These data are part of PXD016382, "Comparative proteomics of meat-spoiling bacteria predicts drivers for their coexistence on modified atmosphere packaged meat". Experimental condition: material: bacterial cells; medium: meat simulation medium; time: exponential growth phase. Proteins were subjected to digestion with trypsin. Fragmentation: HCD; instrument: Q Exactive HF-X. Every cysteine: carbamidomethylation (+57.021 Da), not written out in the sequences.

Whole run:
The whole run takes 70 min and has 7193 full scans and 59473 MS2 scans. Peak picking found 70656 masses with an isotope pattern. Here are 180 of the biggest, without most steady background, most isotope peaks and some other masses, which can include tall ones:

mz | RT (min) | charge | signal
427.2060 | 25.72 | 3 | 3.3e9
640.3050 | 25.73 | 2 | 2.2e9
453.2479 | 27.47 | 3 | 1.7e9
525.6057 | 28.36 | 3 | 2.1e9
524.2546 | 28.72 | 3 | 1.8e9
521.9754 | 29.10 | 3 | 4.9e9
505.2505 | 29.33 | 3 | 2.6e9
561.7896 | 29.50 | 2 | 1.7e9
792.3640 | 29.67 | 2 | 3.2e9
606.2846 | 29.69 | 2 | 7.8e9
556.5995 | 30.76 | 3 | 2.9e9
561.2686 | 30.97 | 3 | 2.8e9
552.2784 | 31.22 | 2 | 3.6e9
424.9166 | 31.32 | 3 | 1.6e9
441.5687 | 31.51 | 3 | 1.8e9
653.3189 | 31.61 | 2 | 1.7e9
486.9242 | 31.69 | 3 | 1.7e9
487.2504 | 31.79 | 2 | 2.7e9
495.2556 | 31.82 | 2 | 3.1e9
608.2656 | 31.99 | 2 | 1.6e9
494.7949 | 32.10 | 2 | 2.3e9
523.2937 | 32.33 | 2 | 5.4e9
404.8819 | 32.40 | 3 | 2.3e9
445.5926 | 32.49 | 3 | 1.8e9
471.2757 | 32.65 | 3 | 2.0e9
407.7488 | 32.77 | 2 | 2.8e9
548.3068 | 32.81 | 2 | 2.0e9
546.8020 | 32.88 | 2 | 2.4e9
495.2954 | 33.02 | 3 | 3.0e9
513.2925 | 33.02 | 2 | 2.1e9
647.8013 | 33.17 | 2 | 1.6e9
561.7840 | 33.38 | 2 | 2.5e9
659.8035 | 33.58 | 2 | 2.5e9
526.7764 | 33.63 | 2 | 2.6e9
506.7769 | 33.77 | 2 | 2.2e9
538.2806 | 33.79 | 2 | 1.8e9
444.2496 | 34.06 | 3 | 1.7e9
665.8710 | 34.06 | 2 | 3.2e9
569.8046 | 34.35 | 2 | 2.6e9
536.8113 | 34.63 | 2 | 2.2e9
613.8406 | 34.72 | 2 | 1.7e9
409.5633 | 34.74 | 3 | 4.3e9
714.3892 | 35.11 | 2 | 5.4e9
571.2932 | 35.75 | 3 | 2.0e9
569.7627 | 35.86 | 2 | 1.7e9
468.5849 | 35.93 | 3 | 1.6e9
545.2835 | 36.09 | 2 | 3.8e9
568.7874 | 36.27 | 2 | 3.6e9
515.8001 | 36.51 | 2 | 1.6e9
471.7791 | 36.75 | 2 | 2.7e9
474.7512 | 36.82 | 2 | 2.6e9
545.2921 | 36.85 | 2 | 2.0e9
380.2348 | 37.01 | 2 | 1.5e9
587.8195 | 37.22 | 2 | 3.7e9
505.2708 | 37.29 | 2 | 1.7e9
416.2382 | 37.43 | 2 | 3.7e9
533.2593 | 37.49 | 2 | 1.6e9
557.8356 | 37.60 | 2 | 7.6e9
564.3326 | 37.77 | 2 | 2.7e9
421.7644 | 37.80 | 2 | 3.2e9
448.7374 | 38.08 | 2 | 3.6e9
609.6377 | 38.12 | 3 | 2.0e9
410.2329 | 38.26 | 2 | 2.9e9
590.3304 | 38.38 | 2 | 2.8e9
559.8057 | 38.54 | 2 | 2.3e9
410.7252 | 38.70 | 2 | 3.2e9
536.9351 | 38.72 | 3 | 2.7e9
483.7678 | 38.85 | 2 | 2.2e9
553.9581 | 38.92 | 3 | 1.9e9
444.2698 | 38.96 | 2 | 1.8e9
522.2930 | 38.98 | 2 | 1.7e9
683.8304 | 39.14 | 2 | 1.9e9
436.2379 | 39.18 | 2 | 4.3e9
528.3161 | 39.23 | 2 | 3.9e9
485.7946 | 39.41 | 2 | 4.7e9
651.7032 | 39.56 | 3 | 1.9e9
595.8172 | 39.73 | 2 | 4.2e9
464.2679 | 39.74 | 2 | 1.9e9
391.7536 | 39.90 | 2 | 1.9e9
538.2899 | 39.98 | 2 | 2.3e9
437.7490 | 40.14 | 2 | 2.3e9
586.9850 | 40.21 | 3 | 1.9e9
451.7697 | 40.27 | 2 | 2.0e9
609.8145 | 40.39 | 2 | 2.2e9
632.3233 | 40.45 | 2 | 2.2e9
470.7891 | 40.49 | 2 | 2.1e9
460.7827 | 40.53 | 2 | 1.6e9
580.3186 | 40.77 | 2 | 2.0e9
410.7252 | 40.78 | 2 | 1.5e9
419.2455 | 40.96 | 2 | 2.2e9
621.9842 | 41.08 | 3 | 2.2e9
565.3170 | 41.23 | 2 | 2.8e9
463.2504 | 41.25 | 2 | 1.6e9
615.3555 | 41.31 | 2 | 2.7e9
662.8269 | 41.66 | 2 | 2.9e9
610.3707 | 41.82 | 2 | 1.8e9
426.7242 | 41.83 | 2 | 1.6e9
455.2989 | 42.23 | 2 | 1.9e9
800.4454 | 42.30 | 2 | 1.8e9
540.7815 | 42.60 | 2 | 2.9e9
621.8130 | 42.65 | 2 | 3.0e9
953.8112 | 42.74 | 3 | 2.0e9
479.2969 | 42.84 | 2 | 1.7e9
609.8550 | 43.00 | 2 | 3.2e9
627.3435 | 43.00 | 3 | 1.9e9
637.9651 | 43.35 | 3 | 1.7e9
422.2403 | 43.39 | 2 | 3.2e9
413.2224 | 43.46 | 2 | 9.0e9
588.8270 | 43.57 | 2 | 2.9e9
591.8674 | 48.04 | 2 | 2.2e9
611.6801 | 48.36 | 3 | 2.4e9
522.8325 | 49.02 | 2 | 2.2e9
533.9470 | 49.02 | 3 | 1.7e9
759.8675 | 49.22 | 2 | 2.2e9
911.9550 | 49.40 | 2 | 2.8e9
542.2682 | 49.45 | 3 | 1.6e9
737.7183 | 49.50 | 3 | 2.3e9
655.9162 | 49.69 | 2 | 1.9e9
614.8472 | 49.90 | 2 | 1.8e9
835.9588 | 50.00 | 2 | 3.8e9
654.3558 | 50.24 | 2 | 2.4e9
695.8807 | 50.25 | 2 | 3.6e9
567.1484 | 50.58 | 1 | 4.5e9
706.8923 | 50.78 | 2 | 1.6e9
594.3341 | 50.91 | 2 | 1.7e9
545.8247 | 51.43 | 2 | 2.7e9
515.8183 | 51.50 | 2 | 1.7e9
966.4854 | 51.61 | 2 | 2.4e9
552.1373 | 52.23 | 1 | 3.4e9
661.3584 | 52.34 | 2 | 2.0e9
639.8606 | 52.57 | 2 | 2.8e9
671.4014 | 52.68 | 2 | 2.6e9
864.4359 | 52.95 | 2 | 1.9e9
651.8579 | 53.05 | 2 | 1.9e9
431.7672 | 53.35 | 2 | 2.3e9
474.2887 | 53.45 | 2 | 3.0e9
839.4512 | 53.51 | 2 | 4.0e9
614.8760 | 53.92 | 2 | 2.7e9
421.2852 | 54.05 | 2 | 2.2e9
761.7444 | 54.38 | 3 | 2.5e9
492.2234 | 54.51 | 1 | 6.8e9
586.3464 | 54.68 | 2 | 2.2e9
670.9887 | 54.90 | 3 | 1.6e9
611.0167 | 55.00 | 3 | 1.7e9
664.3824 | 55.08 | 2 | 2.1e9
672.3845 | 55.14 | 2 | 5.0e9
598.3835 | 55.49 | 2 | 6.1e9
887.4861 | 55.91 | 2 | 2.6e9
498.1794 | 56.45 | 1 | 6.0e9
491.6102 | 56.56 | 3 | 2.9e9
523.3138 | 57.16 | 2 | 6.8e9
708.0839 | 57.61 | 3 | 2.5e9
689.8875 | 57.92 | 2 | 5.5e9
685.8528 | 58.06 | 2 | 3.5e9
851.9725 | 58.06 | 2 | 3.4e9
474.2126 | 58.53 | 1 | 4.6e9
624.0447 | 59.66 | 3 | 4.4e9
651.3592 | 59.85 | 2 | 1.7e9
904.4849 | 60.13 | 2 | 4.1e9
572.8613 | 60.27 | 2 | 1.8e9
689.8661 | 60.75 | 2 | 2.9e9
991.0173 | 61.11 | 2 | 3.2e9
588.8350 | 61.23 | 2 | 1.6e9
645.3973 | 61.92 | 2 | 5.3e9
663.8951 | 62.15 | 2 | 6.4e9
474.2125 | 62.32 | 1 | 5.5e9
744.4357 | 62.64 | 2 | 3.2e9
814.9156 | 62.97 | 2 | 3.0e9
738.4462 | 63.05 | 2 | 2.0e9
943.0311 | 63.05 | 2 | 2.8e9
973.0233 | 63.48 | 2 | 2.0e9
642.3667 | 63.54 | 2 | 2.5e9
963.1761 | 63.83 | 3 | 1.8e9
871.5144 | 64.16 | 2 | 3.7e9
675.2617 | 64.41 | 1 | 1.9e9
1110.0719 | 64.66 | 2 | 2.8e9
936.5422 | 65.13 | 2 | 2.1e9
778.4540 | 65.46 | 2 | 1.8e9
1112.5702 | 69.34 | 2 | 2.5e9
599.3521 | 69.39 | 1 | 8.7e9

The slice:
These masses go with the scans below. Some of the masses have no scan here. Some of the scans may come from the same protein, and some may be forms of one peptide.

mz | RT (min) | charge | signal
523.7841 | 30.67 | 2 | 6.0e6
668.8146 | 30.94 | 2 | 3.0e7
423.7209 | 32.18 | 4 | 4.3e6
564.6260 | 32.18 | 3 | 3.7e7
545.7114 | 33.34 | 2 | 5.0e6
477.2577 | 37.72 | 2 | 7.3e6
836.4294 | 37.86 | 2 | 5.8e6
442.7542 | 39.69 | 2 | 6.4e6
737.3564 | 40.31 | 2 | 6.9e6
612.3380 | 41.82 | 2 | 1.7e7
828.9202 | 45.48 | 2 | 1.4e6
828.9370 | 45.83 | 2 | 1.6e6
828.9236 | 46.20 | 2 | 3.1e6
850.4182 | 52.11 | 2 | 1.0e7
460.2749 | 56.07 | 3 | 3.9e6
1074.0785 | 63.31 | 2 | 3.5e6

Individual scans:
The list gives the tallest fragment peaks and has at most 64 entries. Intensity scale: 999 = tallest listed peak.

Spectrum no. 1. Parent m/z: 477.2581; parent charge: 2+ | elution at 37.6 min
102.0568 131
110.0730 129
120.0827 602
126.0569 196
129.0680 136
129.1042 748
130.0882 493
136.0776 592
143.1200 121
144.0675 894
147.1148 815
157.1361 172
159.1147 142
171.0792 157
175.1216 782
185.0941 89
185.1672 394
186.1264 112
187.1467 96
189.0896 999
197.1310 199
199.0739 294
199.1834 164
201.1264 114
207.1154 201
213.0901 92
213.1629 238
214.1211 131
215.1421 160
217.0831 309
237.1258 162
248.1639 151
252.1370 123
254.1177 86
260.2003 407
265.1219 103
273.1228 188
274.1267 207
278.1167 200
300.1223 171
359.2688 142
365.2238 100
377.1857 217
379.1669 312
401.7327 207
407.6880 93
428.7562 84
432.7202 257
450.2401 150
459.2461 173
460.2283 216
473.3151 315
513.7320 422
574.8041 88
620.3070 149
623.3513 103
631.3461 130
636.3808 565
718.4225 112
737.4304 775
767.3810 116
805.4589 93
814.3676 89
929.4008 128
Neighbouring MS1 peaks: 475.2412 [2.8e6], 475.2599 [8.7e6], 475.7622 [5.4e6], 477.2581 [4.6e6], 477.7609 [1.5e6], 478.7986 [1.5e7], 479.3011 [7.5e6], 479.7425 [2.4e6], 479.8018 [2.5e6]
Ranking: {"DTTYNVLK": "near certain"}
Assignments: 147.1148 -> y1, 260.2003 -> y2, 359.2688 -> y3, 473.3151 -> y4, 636.3808 -> y5, 737.4304 -> y6, 217.0831 -> b2, 129.1042 -> y1-H2O, 130.0882 -> y1-NH3, 199.0739 -> b2-H2O, 300.1223 -> b3-H2O, 189.0896 -> a2, 377.1857 -> int YNV, 379.1669 -> int TYN, 136.0776 -> Imm-Y

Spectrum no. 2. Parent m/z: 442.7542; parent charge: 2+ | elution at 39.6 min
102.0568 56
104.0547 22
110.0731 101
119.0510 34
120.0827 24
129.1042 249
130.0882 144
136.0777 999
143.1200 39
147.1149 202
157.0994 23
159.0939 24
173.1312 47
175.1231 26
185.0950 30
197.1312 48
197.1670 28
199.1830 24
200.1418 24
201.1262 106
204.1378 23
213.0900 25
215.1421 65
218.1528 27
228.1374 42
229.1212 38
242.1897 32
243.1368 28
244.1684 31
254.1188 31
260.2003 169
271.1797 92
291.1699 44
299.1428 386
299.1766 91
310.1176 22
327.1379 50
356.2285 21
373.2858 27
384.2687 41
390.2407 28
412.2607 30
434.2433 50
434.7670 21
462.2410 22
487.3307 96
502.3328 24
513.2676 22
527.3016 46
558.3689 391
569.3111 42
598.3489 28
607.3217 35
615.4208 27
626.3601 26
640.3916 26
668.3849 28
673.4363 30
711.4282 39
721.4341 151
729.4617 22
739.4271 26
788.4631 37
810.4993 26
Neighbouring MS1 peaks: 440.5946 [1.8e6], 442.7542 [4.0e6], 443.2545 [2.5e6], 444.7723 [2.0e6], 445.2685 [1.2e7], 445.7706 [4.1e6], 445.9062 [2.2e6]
Ranking: {"YYAGGILK": "near certain"}
Assignments: 147.1149 -> y1, 260.2003 -> y2, 373.2858 -> y3, 487.3307 -> y5, 244.1684 -> y5++, 558.3689 -> y6, 721.4341 -> y7, 327.1379 -> b2, 129.1042 -> y1-H2O, 130.0882 -> y1-NH3, 242.1897 -> y2-H2O, 299.1428 -> a2, 434.2433 -> precursor-NH3++, 228.1374 -> int GGI, 299.1766 -> int AGGI, 136.0777 -> Imm-Y

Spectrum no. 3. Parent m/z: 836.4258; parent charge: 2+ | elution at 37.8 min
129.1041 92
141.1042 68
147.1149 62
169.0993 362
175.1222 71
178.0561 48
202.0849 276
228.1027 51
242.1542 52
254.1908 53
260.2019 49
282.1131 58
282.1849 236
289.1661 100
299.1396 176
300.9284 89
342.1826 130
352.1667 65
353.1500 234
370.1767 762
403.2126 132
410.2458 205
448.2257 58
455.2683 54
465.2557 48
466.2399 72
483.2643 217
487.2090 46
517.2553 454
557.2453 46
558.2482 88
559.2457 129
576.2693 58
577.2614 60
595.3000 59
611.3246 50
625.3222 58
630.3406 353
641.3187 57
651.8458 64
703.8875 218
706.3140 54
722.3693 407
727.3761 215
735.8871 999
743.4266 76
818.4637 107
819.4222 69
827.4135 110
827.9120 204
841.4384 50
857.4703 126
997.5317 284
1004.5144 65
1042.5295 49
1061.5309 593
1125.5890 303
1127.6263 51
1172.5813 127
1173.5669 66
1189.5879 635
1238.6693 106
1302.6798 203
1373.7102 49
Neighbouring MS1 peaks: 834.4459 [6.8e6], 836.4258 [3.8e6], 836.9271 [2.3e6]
Ranking: {"SNPAIQGM(ox)NIINNNR": "near certain"}
Assignments: 175.1222 -> y1, 289.1661 -> y2, 403.2126 -> y3, 517.2553 -> y4, 630.3406 -> y5, 743.4266 -> y6, 857.4703 -> y7, 1004.5144 -> y8, 1061.5309 -> y9, 1189.5879 -> y10, 595.3000 -> y10++, 1302.6798 -> y11, 651.8458 -> y11++, 1373.7102 -> y12, 735.8871 -> y13++, 202.0849 -> b2, 299.1396 -> b3, 370.1767 -> b4, 483.2643 -> b5, 611.3246 -> b6, 997.5317 -> y9-CH4SO, 1125.5890 -> y10-CH4SO, 703.8875 -> y13-CH4SO++, 727.3761 -> y13-NH3++, 282.1131 -> b3-NH3, 352.1667 -> b4-H2O, 353.1500 -> b4-NH3, 465.2557 -> b5-H2O, 466.2399 -> b5-NH3, 342.1826 -> a4, 455.2683 -> a5, 827.4135 -> precursor-H2O++, 827.9120 -> precursor-NH3++, 141.1042 -> int PA-CO, 169.0993 -> int PA, 242.1542 -> int IQ, 282.1849 -> int PAI, 410.2458 -> int PAIQ

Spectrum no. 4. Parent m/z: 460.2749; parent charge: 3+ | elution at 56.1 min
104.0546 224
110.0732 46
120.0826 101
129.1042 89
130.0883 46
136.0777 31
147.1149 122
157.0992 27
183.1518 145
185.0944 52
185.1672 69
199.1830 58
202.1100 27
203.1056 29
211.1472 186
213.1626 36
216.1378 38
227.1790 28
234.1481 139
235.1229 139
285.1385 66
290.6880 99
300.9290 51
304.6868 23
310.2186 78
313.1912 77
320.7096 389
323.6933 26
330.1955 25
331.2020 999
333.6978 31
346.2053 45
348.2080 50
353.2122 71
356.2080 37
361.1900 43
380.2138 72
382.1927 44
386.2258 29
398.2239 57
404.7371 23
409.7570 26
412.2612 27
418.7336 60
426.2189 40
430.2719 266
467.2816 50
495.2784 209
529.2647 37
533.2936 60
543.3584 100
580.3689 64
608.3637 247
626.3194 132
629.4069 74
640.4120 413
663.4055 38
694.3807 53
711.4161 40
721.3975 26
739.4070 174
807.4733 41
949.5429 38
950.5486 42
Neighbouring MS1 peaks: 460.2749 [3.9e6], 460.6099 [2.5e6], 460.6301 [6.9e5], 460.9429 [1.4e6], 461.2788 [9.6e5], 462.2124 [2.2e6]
Ranking: {"LPHFLMPLVPSK": "toss-up", "LPHFIMPLVPSK": "toss-up"}
Assignments (top candidate): 147.1149 -> y1, 234.1481 -> y2, 331.2020 -> y3, 430.2719 -> y4, 543.3584 -> y5, 640.4120 -> y6, 320.7096 -> y6++, 211.1472 -> b2, 348.2080 -> b3, 495.2784 -> b4, 608.3637 -> b5, 304.6868 -> b5++, 739.4070 -> b6, 418.7336 -> b7++, 949.5429 -> b8, 129.1042 -> y1-H2O, 130.0883 -> y1-NH3, 216.1378 -> y2-H2O, 313.1912 -> y3-H2O, 157.0992 -> y3-H2O++, 412.2612 -> y4-H2O, 330.1955 -> b3-H2O, 721.3975 -> b6-H2O, 183.1518 -> a2, 467.2816 -> a4, 580.3689 -> a5, 711.4161 -> a6, 185.0944 -> int PS, 185.1672 -> int LV-CO, 213.1626 -> int LV, 235.1229 -> int PH, 285.1385 -> int HF, 310.2186 -> int PLV, 382.1927 -> int PHF, 398.2239 -> int HFL, 529.2647 -> int HFLM, 626.3194 -> int PHFLM, 104.0546 -> Imm-M, 110.0732 -> Imm-H, 120.0826 -> Imm-F, 950.5486 -> b8 M+1

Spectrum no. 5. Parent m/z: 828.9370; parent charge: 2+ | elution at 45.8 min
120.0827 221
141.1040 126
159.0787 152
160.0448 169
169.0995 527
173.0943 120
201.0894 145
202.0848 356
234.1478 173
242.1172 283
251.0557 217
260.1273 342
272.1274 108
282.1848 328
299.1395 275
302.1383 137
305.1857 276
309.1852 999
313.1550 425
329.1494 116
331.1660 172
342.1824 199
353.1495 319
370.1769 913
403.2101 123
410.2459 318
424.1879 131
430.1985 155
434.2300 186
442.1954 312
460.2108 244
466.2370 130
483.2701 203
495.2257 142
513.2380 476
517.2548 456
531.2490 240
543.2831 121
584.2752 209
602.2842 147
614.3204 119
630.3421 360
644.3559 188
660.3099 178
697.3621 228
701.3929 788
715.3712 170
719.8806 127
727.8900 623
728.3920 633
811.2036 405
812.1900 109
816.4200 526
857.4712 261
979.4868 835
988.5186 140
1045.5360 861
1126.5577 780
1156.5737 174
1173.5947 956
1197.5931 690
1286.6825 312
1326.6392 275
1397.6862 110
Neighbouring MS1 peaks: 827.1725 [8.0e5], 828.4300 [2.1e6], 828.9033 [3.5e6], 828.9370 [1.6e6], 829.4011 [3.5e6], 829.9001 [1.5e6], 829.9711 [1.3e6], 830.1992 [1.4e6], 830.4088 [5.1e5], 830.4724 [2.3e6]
Ranking: {"SNPAIQGMNIINNNR at M+1": "very likely"}
Assignments: 403.2101 -> y3, 517.2548 -> y4, 630.3421 -> y5, 857.4712 -> y7, 988.5186 -> y8, 1045.5360 -> y9, 1173.5947 -> y10, 1286.6825 -> y11, 727.8900 -> y13++, 202.0848 -> b2, 299.1395 -> b3, 370.1769 -> b4, 1156.5737 -> y10-NH3, 353.1495 -> b4-NH3, 466.2370 -> b5-NH3, 342.1824 -> a4, 282.1848 -> int PAI, 410.2459 -> int PAIQ, 728.3920 -> y13++ M+1

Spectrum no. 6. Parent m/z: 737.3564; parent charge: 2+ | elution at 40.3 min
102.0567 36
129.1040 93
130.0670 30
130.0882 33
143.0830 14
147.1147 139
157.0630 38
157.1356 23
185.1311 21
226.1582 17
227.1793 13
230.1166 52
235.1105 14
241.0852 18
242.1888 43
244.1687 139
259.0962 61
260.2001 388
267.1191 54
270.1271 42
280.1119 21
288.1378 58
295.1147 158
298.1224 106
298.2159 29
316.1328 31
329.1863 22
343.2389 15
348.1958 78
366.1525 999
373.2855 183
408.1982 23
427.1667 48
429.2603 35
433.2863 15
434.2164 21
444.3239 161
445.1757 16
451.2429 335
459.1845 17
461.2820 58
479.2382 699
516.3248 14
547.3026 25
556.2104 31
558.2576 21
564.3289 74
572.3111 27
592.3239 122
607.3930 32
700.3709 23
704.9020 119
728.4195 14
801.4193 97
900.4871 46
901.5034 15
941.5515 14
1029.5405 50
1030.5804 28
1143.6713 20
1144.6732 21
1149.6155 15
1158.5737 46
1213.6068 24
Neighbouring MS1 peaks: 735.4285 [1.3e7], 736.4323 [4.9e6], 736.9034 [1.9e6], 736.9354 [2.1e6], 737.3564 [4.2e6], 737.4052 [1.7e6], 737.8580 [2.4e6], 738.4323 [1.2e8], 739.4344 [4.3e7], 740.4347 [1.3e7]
Ranking: {"EWEEVTQNDVPK": "near certain"}
Assignments: 147.1147 -> y1, 244.1687 -> y2, 343.2389 -> y3, 572.3111 -> y5, 700.3709 -> y6, 801.4193 -> y7, 900.4871 -> y8, 1029.5405 -> y9, 1158.5737 -> y10, 316.1328 -> b2, 445.1757 -> b3, 129.1040 -> y1-H2O, 130.0882 -> y1-NH3, 226.1582 -> y2-H2O, 298.1224 -> b2-H2O, 427.1667 -> b3-H2O, 556.2104 -> b4-H2O, 102.0567 -> a1, 288.1378 -> a2

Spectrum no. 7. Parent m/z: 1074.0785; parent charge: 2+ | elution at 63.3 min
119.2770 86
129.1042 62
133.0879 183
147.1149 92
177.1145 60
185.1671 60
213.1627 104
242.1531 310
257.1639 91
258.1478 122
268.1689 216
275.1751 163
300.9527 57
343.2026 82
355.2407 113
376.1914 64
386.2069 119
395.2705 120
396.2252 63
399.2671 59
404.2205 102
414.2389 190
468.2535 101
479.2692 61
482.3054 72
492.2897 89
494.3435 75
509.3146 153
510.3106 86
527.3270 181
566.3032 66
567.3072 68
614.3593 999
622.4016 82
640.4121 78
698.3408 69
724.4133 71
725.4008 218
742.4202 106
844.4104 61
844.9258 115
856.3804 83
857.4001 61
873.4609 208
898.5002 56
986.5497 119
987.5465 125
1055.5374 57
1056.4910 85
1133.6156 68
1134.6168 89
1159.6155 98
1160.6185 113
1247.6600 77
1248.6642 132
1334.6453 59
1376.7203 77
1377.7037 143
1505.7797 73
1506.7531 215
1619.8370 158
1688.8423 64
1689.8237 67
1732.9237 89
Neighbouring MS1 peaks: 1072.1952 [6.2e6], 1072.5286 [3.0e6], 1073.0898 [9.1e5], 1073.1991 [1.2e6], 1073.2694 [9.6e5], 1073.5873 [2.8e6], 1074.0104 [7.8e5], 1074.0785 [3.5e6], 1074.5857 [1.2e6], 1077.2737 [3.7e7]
Ranking: unassigned

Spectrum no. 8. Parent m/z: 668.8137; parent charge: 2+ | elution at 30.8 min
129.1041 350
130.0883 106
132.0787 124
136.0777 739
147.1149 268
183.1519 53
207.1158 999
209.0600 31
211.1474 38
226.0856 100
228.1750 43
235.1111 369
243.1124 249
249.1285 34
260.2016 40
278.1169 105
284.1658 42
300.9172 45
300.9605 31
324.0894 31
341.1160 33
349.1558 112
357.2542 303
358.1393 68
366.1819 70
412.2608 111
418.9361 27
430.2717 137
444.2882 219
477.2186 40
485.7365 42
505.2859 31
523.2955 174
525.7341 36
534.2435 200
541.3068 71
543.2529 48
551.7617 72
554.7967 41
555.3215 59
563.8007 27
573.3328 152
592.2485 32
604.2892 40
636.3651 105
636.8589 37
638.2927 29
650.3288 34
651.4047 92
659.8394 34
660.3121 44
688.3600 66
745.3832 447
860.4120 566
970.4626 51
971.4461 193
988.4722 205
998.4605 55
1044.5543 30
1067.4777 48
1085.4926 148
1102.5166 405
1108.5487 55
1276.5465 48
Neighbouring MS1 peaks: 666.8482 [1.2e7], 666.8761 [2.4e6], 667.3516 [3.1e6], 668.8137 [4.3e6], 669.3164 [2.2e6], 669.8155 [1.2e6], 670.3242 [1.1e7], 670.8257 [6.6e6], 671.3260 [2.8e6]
Ranking: {"AYNQDGDESPIK": "near certain"}
Assignments: 147.1149 -> y1, 260.2016 -> y2, 357.2542 -> y3, 444.2882 -> y4, 573.3328 -> y5, 688.3600 -> y6, 745.3832 -> y7, 860.4120 -> y8, 988.4722 -> y9, 1102.5166 -> y10, 551.7617 -> y10++, 235.1111 -> b2, 349.1558 -> b3, 477.2186 -> b4, 592.2485 -> b5, 129.1041 -> y1-H2O, 130.0883 -> y1-NH3, 555.3215 -> y5-H2O, 970.4626 -> y9-H2O, 971.4461 -> y9-NH3, 485.7365 -> y9-H2O++, 1085.4926 -> y10-NH3, 543.2529 -> y10-NH3++, 207.1158 -> a2, 183.1519 -> int PI-CO, 211.1474 -> int PI, 243.1124 -> int NQ, 278.1169 -> int YN, 358.1393 -> int NQD, 136.0777 -> Imm-Y

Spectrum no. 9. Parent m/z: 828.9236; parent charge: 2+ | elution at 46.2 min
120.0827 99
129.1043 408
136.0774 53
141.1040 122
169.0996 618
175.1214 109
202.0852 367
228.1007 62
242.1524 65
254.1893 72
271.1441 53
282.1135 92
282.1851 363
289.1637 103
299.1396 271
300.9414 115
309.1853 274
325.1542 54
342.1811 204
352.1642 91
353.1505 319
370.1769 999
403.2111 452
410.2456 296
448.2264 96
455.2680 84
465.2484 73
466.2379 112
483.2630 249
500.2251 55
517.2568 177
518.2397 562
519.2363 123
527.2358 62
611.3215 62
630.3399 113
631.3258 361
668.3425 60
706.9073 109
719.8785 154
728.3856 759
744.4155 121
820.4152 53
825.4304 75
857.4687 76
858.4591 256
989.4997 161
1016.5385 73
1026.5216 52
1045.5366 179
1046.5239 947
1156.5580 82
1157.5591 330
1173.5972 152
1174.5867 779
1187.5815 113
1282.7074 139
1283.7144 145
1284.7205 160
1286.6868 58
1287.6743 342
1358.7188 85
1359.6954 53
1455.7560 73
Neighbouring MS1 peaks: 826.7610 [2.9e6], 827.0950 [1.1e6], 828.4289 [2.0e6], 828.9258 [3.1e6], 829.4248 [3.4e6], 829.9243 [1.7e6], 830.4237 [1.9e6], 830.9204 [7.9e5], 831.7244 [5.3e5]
Compared with scan 3, the neutral mass is about 15.00 Da lighter. The peaks in common include scan 3's b2, b3, b4, b5, b6, y1, y2 and y3. Moved by the same mass: scan 3's y8 to 989.4997, y9 to 1046.5239, y10 to 1174.5867, y11 to 1287.6743, y12 to 1358.7188.
Ranking: {"SNPAIQGMNIIN(deam)NNR": "very likely"}
Assignments: 175.1214 -> y1, 289.1637 -> y2, 403.2111 -> y3, 518.2397 -> y4, 631.3258 -> y5, 744.4155 -> y6, 858.4591 -> y7, 989.4997 -> y8, 1046.5239 -> y9, 1174.5867 -> y10, 1287.6743 -> y11, 1358.7188 -> y12, 1455.7560 -> y13, 728.3856 -> y13++, 202.0852 -> b2, 299.1396 -> b3, 370.1769 -> b4, 483.2630 -> b5, 611.3215 -> b6, 668.3425 -> b7, 1026.5216 -> b10, 500.2251 -> y4-H2O, 1157.5591 -> y10-NH3, 719.8785 -> y13-NH3++, 282.1135 -> b3-NH3, 352.1642 -> b4-H2O, 353.1505 -> b4-NH3, 465.2484 -> b5-H2O, 466.2379 -> b5-NH3, 271.1441 -> a3, 342.1811 -> a4, 455.2680 -> a5, 820.4152 -> precursor-NH3++, 141.1040 -> int PA-CO, 169.0996 -> int PA, 242.1524 -> int IQ, 282.1851 -> int PAI, 410.2456 -> int PAIQ

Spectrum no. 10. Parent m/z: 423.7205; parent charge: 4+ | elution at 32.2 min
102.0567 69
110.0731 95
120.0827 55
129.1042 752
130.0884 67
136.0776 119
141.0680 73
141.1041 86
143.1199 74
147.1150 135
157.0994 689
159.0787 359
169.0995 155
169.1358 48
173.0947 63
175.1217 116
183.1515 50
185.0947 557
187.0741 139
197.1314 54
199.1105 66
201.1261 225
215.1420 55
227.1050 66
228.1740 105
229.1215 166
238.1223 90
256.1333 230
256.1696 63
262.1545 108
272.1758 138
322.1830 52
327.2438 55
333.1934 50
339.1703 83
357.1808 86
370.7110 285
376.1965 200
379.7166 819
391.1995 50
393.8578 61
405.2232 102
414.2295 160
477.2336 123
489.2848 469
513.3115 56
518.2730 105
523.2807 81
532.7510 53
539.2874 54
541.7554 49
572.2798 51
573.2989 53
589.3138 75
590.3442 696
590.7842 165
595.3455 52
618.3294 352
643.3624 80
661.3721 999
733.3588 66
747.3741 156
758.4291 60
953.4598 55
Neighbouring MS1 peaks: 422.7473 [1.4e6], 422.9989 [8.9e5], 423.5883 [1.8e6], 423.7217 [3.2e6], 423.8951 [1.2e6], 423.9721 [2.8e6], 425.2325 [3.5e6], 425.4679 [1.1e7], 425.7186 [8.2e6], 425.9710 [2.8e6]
Ranking: {"DAVKVPEGGYHYTQK": "very likely"}
Assignments: 147.1150 -> y1, 539.2874 -> y4, 953.4598 -> y8, 477.2336 -> y8++, 541.7554 -> y9++, 393.8578 -> y10+++, 187.0741 -> b2, 513.3115 -> b5, 129.1042 -> y1-H2O, 130.0884 -> y1-NH3, 532.7510 -> y9-H2O++, 199.1105 -> b4-NH3++, 159.0787 -> a2, 102.0567 -> Imm-E, 110.0731 -> Imm-H, 136.0776 -> Imm-Y

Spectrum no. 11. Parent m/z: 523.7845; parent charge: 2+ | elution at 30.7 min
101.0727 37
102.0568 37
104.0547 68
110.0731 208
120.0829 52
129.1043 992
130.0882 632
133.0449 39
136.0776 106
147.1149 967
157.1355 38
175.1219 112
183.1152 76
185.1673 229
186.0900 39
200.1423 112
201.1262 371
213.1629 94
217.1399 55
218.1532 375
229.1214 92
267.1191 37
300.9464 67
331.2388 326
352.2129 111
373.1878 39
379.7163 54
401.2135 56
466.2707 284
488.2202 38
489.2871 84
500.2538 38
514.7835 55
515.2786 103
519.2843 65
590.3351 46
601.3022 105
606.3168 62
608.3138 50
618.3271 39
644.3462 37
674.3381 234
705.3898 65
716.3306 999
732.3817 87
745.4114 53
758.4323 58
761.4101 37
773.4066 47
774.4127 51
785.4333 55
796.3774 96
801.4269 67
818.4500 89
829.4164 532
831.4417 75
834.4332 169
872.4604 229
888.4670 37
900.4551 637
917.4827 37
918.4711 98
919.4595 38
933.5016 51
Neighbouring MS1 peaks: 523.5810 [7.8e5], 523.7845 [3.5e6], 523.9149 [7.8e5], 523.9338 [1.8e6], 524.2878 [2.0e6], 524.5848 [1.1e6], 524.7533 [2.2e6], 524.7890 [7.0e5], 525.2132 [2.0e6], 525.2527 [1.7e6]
Ranking: no confident match

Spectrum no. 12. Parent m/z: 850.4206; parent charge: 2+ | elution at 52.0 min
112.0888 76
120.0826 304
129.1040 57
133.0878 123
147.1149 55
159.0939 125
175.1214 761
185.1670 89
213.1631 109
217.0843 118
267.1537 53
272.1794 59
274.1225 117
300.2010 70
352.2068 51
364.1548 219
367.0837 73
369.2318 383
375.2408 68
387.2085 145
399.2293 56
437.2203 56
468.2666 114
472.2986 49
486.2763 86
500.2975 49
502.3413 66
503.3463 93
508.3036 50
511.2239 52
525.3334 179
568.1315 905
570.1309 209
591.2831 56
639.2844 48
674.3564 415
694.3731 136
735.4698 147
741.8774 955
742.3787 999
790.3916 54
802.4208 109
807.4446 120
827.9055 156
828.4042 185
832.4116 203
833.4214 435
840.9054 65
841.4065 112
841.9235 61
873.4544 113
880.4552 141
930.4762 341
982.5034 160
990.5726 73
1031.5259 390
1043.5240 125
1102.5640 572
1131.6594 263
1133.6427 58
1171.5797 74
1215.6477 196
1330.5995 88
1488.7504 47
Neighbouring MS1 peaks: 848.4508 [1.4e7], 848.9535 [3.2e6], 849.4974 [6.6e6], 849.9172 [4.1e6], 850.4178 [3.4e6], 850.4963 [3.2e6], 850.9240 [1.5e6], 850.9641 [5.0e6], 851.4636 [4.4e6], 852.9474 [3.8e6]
Ranking: no confident match

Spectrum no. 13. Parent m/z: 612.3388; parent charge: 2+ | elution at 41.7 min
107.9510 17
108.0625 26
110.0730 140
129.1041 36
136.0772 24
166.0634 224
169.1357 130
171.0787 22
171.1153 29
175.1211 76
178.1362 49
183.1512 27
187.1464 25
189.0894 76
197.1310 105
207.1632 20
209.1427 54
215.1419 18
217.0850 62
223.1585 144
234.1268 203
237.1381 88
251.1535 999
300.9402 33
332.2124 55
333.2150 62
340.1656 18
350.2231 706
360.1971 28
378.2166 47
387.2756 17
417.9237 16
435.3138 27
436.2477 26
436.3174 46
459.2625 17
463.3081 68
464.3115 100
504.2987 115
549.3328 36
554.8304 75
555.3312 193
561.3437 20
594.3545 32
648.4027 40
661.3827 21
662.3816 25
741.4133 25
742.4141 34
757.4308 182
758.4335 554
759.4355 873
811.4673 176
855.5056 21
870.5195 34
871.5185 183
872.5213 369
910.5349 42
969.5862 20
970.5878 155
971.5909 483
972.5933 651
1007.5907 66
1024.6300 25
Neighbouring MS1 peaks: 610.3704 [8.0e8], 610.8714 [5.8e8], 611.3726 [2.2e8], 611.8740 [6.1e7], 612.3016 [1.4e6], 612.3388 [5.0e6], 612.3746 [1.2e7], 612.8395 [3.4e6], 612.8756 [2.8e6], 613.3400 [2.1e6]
Ranking: {"SEPVYVLTSTK": "very likely"}
Assignments: 436.2477 -> y4, 549.3328 -> y5, 648.4027 -> y6, 811.4673 -> y7, 910.5349 -> y8, 1007.5907 -> y9, 504.2987 -> y9++, 217.0850 -> b2, 129.1041 -> y1-H2O, 189.0894 -> a2, 136.0772 -> Imm-Y

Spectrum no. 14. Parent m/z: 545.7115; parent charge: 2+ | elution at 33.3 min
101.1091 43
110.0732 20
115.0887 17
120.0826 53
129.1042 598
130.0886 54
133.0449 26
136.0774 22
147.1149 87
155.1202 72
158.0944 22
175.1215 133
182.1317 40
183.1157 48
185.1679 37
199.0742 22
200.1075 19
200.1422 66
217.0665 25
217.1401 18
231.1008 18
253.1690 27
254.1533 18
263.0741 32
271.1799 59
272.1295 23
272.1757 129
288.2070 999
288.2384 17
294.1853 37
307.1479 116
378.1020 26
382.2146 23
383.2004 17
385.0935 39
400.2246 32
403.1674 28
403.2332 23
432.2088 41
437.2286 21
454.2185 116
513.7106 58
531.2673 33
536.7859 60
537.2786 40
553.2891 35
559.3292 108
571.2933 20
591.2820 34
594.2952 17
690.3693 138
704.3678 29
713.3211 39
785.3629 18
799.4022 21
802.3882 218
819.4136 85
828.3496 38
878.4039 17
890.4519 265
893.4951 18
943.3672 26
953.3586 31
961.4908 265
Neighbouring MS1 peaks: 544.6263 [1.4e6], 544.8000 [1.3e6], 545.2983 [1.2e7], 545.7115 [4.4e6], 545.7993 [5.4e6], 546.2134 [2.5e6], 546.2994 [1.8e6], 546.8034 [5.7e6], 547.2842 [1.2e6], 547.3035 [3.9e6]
Ranking: {"M(ox)N(deam)DCVFCK": "very likely"}
Assignments: 147.1149 -> y1, 307.1479 -> y2, 454.2185 -> y3, 553.2891 -> y4, 713.3211 -> y5, 828.3496 -> y6, 263.0741 -> b2, 378.1020 -> b3, 129.1042 -> y1-H2O, 130.0886 -> y1-NH3, 199.0742 -> b2-CH4SO, 513.7106 -> precursor-CH4SO++, 101.1091 -> Imm-K, 120.0826 -> Imm-F, 133.0449 -> Imm-C(cam)

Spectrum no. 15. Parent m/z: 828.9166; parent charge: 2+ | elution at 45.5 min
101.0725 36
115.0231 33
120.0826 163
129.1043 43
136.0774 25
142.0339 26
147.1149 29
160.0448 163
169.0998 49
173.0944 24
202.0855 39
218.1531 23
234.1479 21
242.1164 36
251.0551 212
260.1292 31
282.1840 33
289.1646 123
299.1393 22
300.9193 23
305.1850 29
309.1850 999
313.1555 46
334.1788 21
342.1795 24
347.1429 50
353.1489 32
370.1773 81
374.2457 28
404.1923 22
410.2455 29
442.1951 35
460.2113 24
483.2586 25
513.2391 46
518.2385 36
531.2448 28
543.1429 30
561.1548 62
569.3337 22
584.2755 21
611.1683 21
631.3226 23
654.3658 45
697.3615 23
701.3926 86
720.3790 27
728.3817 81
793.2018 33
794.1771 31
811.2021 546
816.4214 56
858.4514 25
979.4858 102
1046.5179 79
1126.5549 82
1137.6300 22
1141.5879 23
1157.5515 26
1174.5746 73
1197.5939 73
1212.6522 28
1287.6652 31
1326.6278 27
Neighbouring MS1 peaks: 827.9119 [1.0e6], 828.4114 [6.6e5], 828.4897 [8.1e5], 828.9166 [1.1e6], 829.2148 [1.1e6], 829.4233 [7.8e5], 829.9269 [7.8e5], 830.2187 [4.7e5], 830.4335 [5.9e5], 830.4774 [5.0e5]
The same precursor as scan 9. A modification may sit on another residue here, which would move the fragments between the two sites. Recurring here: that scan's y2, y4, y5, y7, y9, y10, y11 and y13++.
Ranking: {"SNPAIQGMNIINN(deam)NR": "very likely"}
Assignments: 289.1646 -> y2, 404.1923 -> y3, 518.2385 -> y4, 631.3226 -> y5, 858.4514 -> y7, 1046.5179 -> y9, 1174.5746 -> y10, 1287.6652 -> y11, 728.3817 -> y13++, 202.0855 -> b2, 299.1393 -> b3, 370.1773 -> b4, 483.2586 -> b5, 1157.5515 -> y10-NH3, 353.1489 -> b4-NH3, 342.1795 -> a4, 101.0725 -> Imm-Q

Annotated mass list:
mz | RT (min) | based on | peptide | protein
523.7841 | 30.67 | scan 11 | unknown | -
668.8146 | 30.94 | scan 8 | AYNQDGDESPIK | YxeA family protein (A0AAW8R7R4)
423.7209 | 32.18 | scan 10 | DAVKVPEGGYHYTQK | YxeA family protein (A0AAW8R7R4)
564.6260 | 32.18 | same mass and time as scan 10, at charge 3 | DAVKVPEGGYHYTQK | YxeA family protein (A0AAW8R7R4)
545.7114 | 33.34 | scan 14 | M(ox)N(deam)DCVFCK | HIT family protein (A0AAW8RDK6)
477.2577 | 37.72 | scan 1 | DTTYNVLK | AI-2E family transporter (A0A2R8A2F4)
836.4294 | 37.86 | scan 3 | SNPAIQGM(ox)NIINNNR | HIT family protein (A0AAW8RDK6)
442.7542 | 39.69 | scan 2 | YYAGGILK | YxeA family protein (A0AAW8R7R4)
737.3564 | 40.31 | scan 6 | EWEEVTQNDVPK | YxeA family protein (A0AAW8R7R4)
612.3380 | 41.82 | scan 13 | SEPVYVLTSTK | YxeA family protein (A0AAW8R7R4)
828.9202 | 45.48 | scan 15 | SNPAIQGMNIINN(deam)NR | HIT family protein (A0AAW8RDK6)
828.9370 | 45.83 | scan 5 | SNPAIQGMNIINNNR at M+1 | HIT family protein (A0AAW8RDK6)
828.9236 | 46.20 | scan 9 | SNPAIQGMNIIN(deam)NNR | HIT family protein (A0AAW8RDK6)
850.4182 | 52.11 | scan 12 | unknown | -
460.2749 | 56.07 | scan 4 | LPHFLMPLVPSK (I or L uncertain) | AI-2E family transporter (A0A2R8A2F4)
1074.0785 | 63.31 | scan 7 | unknown | -

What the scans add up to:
- Scans 1 and 4: 2 peptides of AI-2E family transporter (CKN69_05645, A0A2R8A2F4). These scans cover residues 209-220 and 223-230 of its 400 residues.
- Scans 2, 6, 8, 10 and 13: 5 peptides of YxeA family protein (MX635_03160, A0AAW8R7R4). These scans cover residues 37-82 and 98-109 of its 121 residues.
- Scans 3, 5, 9, 14 and 15: 2 peptides of HIT family protein (MX635_07325, A0AAW8RDK6). These scans cover residues 1-8 and 75-89 of its 142 residues.